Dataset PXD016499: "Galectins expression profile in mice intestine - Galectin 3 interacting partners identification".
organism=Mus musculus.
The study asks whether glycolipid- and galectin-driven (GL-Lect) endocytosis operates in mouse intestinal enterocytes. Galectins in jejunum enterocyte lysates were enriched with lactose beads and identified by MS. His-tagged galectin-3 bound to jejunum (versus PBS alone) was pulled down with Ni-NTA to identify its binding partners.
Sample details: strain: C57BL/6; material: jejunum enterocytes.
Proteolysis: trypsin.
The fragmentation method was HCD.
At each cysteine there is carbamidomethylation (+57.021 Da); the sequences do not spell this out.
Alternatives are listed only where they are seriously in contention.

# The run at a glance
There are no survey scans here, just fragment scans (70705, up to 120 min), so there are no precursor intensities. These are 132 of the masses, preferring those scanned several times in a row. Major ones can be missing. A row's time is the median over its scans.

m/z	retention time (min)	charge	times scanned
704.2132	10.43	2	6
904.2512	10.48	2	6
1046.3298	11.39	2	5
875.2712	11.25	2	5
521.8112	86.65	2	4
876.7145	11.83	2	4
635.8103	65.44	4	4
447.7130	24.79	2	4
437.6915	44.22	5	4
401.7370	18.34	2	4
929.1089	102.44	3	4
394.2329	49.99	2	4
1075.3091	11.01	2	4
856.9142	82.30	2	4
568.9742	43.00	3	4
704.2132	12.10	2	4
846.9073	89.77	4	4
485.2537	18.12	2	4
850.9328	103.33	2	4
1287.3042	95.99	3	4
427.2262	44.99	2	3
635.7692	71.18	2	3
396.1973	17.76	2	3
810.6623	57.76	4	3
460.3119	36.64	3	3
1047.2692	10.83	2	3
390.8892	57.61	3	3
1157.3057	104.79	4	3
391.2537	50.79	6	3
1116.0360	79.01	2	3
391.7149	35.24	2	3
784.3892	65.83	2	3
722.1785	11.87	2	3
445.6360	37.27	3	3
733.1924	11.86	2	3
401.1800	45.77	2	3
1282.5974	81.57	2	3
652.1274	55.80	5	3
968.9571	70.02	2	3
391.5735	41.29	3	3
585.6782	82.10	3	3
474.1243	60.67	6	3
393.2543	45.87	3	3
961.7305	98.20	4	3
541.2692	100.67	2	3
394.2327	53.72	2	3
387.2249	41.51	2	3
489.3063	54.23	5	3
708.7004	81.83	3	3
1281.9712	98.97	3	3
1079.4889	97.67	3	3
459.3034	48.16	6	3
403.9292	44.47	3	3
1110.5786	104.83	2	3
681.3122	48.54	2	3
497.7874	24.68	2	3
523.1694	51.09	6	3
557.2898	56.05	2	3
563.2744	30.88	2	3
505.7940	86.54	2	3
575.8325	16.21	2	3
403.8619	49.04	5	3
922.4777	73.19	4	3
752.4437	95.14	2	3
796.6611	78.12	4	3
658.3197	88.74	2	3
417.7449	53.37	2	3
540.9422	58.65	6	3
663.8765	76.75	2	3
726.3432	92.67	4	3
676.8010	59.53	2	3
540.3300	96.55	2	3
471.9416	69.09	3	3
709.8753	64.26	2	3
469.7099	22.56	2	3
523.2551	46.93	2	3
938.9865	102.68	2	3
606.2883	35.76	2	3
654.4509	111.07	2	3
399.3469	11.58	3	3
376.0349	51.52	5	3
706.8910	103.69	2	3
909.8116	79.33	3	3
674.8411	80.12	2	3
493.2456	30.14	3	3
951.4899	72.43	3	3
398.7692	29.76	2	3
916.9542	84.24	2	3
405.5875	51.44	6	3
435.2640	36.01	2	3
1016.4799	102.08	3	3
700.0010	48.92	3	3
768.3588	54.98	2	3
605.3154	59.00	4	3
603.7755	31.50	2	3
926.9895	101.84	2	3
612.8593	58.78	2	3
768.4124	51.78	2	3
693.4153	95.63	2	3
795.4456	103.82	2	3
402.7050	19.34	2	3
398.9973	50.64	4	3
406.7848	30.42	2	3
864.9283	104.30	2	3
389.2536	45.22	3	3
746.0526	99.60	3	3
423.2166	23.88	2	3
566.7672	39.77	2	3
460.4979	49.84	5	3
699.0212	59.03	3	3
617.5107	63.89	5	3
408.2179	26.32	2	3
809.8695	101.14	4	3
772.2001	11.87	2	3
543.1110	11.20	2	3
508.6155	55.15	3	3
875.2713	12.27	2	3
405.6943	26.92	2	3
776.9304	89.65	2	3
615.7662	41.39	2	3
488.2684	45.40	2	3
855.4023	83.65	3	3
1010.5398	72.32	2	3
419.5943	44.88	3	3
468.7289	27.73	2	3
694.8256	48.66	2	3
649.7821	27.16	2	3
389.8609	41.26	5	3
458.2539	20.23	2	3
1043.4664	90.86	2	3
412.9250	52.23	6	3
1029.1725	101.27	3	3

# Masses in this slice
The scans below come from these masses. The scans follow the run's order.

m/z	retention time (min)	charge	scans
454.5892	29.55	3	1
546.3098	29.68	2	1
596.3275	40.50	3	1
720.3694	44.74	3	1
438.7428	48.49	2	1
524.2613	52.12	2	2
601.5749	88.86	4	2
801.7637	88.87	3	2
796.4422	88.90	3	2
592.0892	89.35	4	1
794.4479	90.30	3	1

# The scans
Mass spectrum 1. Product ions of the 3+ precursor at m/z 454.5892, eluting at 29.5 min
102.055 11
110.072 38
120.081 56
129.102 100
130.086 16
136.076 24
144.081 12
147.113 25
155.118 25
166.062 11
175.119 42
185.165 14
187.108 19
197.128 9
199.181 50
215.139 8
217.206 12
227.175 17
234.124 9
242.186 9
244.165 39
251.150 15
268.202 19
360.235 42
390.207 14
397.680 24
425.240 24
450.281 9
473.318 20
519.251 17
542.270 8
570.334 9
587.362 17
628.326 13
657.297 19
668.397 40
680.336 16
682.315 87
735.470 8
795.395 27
Fragment ions:
175.119	y(1) +R
360.235	y(3) +GK
473.318	y(4) +I
587.362	y(5) +N
628.326	b(5)
570.334	y(5)-NH3
120.081	b(2)-H2O²⁺
102.055	imm E
Best candidate: KQIEEFNIGKR
P(correct): 0.98

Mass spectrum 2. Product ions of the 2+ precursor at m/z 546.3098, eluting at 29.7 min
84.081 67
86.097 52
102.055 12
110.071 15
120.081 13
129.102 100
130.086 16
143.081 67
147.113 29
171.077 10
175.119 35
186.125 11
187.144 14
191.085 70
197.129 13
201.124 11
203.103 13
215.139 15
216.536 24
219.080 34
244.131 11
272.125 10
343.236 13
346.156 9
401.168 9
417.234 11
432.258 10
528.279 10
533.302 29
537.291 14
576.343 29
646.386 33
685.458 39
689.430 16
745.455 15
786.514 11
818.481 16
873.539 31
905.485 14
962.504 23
Fragment ions:
147.113	y(1) +K
685.458	y(6)
343.236	y(6)²⁺
786.514	y(7) +T
873.539	y(8) +S
219.080	b(2) +SM
129.102	y(1)-H2O
130.086	y(1)-NH3
191.085	a(2)
84.081	imm K-NH3
86.097	imm L/I
Best candidate: SMSTPVTLKK
P(correct): 0.90

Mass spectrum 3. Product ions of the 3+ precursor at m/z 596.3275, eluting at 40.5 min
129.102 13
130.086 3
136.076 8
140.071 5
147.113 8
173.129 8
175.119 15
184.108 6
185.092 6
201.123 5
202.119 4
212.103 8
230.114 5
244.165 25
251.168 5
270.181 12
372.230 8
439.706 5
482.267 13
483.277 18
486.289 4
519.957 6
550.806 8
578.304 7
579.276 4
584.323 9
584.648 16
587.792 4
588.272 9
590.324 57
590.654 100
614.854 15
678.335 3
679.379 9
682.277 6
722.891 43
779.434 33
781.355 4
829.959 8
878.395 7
Fragment ions:
175.119	y(1) +R
251.168	y(4)²⁺ +GIR
372.230	y(6)²⁺ +LE
486.289	y(8)²⁺ +VE
550.806	y(9)²⁺ +E
614.854	y(10)²⁺ +K
679.379	y(11)²⁺ +E
722.891	y(12)²⁺ +S
482.267	y(12)³⁺
779.434	y(13)²⁺ +I
519.957	y(13)³⁺
829.959	y(14)²⁺ +T
230.114	b(2) +QT
212.103	b(2)-H2O
202.119	a(2)
590.324	precursor-H2O³⁺
590.654	precursor-NH3³⁺
173.129	internal IS-CO
201.123	internal IS
Best candidate: QTISEKEVELEGIRR
P(correct): 0.99

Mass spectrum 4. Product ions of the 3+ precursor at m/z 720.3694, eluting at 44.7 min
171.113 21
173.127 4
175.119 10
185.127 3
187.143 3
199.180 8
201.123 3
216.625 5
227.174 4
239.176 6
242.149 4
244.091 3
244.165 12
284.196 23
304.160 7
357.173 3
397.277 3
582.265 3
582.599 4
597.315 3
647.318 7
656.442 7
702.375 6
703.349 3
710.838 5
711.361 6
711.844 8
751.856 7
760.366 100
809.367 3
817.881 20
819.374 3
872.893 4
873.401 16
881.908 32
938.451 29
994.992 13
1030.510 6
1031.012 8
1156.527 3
Fragment ions:
175.119	y(1) +R
304.160	y(2) +E
647.318	y(9)²⁺
711.844	y(10)²⁺ +E
760.366	y(11)²⁺ +P
817.881	y(12)²⁺ +D
881.908	y(13)²⁺ +Q
938.451	y(14)²⁺ +L
994.992	y(15)²⁺ +L
1030.510	y(16)²⁺ +A
171.113	b(2) +VA
284.196	b(3) +L
397.277	b(4) +L
751.856	y(11)-NH3²⁺
809.367	y(12)-NH3²⁺
873.401	y(13)-NH3²⁺
185.127	internal AL
199.180	internal LL-CO
227.174	internal LL
242.149	internal LQ
244.091	internal QD
357.173	internal LQD
1031.012	y(16)²⁺+i
Best candidate: VALLQDPEFYEHRKEER
P(correct): 0.99

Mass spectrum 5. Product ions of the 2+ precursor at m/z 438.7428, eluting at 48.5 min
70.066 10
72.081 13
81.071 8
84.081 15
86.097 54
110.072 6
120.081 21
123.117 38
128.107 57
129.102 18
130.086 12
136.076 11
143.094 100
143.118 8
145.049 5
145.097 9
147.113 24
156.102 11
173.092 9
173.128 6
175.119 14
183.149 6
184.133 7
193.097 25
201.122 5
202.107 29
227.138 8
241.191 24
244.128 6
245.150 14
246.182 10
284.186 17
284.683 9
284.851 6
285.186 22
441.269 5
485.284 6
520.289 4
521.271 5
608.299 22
Fragment ions:
175.119	y(1) +R
521.271	y(5)
608.299	y(6) +S
156.102	b(1) +(ac)-L
128.107	a(1)
241.191	a(2)
86.097	imm L/I
Best candidate: (ac)-LLSTGTSR
P(correct): 0.70

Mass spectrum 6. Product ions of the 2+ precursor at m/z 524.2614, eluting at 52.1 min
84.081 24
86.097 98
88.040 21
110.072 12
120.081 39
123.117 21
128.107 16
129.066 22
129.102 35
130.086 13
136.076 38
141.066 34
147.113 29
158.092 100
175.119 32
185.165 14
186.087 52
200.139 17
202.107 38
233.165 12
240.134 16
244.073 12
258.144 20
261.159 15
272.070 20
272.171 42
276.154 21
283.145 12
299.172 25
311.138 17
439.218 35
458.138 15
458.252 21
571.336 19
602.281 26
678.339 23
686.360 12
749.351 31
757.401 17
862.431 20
Fragment ions:
147.113	y(1) +K
276.154	y(2) +E
439.218	y(3) +Y
602.281	y(4) +Y
749.351	y(5) +F
862.431	y(6) +L
186.087	b(2) +NA
299.172	b(3) +L
129.102	y(1)-H2O
130.086	y(1)-NH3
258.144	y(2)-H2O
158.092	a(2)
233.165	internal LF-CO
261.159	internal LF
283.145	internal FY-CO
311.138	internal FY
84.081	imm K-NH3
86.097	imm L/I
120.081	imm F
136.076	imm Y
Best candidate: NALFYYEK
P(correct): 0.99

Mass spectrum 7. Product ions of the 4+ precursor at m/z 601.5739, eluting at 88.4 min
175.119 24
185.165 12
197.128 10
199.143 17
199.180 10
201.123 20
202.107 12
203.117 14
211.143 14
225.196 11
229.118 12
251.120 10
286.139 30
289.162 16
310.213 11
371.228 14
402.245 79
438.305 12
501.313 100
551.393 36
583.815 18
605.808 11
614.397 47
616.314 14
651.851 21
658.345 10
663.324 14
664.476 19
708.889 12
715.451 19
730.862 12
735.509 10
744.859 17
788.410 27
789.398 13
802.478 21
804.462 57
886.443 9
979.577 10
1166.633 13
Fragment ions:
175.119	y(1) +R
289.162	y(2) +N
402.245	y(3) +L
501.313	y(4) +V
614.397	y(5) +L
715.451	y(6) +T
802.478	y(7) +S
605.808	y(11)²⁺
663.324	y(12)²⁺ +D
438.305	b(4)
551.393	b(5) +I
664.476	b(6) +I
735.509	b(7) +A
979.577	b(9) +ED
744.859	b(14)²⁺
211.143	b(4)-NH3²⁺
886.443	b(17)-H2O²⁺
201.123	internal LS
310.213	internal PLV
Best candidate: KPLVIIAEDVDGEALSTLVLNR, carrying a calcium ion in place of two protons (+37.947 Da) at an undetermined site
P(correct): 0.90

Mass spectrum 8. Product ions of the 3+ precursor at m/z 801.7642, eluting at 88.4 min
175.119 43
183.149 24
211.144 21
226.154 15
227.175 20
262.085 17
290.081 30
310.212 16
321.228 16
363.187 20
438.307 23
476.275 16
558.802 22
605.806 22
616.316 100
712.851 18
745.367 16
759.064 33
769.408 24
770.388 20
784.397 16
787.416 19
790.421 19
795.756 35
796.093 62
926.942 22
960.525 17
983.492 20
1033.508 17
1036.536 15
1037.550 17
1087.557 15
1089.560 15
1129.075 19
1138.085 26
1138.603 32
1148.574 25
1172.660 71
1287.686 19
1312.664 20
Fragment ions: -
Best candidate: no peptide assigned

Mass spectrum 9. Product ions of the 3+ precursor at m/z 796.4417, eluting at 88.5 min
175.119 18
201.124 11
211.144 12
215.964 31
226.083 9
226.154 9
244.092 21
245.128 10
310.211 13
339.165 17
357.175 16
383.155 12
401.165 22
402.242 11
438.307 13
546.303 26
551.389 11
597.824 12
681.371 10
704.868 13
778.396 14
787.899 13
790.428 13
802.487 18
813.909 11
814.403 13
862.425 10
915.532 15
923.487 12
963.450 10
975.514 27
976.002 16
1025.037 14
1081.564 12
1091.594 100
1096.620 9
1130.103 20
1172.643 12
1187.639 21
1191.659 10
Relative to scan 7, the neutral mass is about 15.96 Da lighter. Shared peaks include that scan's b(4), b(5), y(1), y(3) and y(7).
Fragment ions:
175.119	y(1) +R
402.242	y(3) +LN
802.487	y(7)
1172.643	y(11)
704.868	y(13)²⁺ +VD(na)
862.425	y(16)²⁺ +AED
975.514	y(18)²⁺ +II
1025.037	y(19)²⁺ +V
1130.103	y(21)²⁺ +PL
226.154	b(2) +KP
438.307	b(4) +LV
551.389	b(5) +I
211.144	b(4)-NH3²⁺
790.428	precursor-H2O³⁺
310.211	internal PLV
Best candidate: KPLVIIAEDVDGEALSTLVLNR plus a sodium ion in place of a proton (+21.982 Da), site not determined
P(correct): 0.90

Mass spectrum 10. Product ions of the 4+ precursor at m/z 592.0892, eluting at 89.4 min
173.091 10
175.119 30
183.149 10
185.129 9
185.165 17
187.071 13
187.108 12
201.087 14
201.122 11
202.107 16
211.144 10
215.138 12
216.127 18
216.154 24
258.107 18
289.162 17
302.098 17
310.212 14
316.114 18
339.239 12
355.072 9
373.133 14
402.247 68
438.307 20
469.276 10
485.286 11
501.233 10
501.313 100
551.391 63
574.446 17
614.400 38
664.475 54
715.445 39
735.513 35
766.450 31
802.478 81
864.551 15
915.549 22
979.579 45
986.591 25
Compared with scan 9, this peptide measures about 21.98 Da lighter. Recurring here: scan 9's b(4), b(5), y(1), y(3) and y(7).
Fragment ions:
175.119	y(1) +R
289.162	y(2) +N
402.247	y(3) +L
501.313	y(4) +V
614.400	y(5) +L
715.445	y(6) +T
802.478	y(7) +S
986.591	y(9) +AL
339.239	b(3) +KPL
438.307	b(4) +V
551.391	b(5) +I
664.475	b(6) +I
735.513	b(7) +A
864.551	b(8) +E
979.579	b(9) +D
485.286	y(9)-NH3²⁺
211.144	b(4)-NH3²⁺
173.091	internal AE-CO
185.129	internal IA
187.071	internal GE
201.087	internal AE
201.122	internal LS
215.138	internal TL
258.107	internal GEA
302.098	internal DGE
310.212	internal PLV
316.114	internal AED
373.133	internal DGEA
Best candidate: KPLVIIAEDVDGEALSTLVLNR
P(correct): 0.99

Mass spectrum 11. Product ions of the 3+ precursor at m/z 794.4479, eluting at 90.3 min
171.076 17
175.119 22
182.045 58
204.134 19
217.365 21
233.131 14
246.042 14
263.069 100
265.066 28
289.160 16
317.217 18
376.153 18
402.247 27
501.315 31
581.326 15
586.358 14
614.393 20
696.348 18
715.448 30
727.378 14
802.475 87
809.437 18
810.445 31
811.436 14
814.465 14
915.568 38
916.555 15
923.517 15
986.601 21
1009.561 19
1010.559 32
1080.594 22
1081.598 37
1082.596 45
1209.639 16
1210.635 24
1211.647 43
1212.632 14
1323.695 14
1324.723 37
Fragment ions:
175.119	y(1) +R
289.160	y(2) +N
402.247	y(3) +L
501.315	y(4) +V
614.393	y(5) +L
715.448	y(6) +T
802.475	y(7) +S
915.568	y(8) +L
986.601	y(9) +A
Best candidate: KP(ox)LVIIAEDVDGEALSTLVLNR
P(correct): 0.30

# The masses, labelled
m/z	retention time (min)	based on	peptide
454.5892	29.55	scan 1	KQIEEFNIGKR
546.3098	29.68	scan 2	SMSTPVTLKK
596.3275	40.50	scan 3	QTISEKEVELEGIRR
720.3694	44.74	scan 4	VALLQDPEFYEHRKEER
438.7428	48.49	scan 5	(ac)-LLSTGTSR (uncertain)
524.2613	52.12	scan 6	NALFYYEK
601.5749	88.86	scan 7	KPLVIIAEDVDGEALSTLVLNR and a calcium ion in place of two protons (+37.947 Da), position not fixed by the fragments
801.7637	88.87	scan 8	no label
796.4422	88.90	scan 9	KPLVIIAEDVDGEALSTLVLNR + a sodium ion in place of a proton (+21.982 Da) (site open)
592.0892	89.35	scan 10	KPLVIIAEDVDGEALSTLVLNR
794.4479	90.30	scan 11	KP(ox)LVIIAEDVDGEALSTLVLNR (only a guess)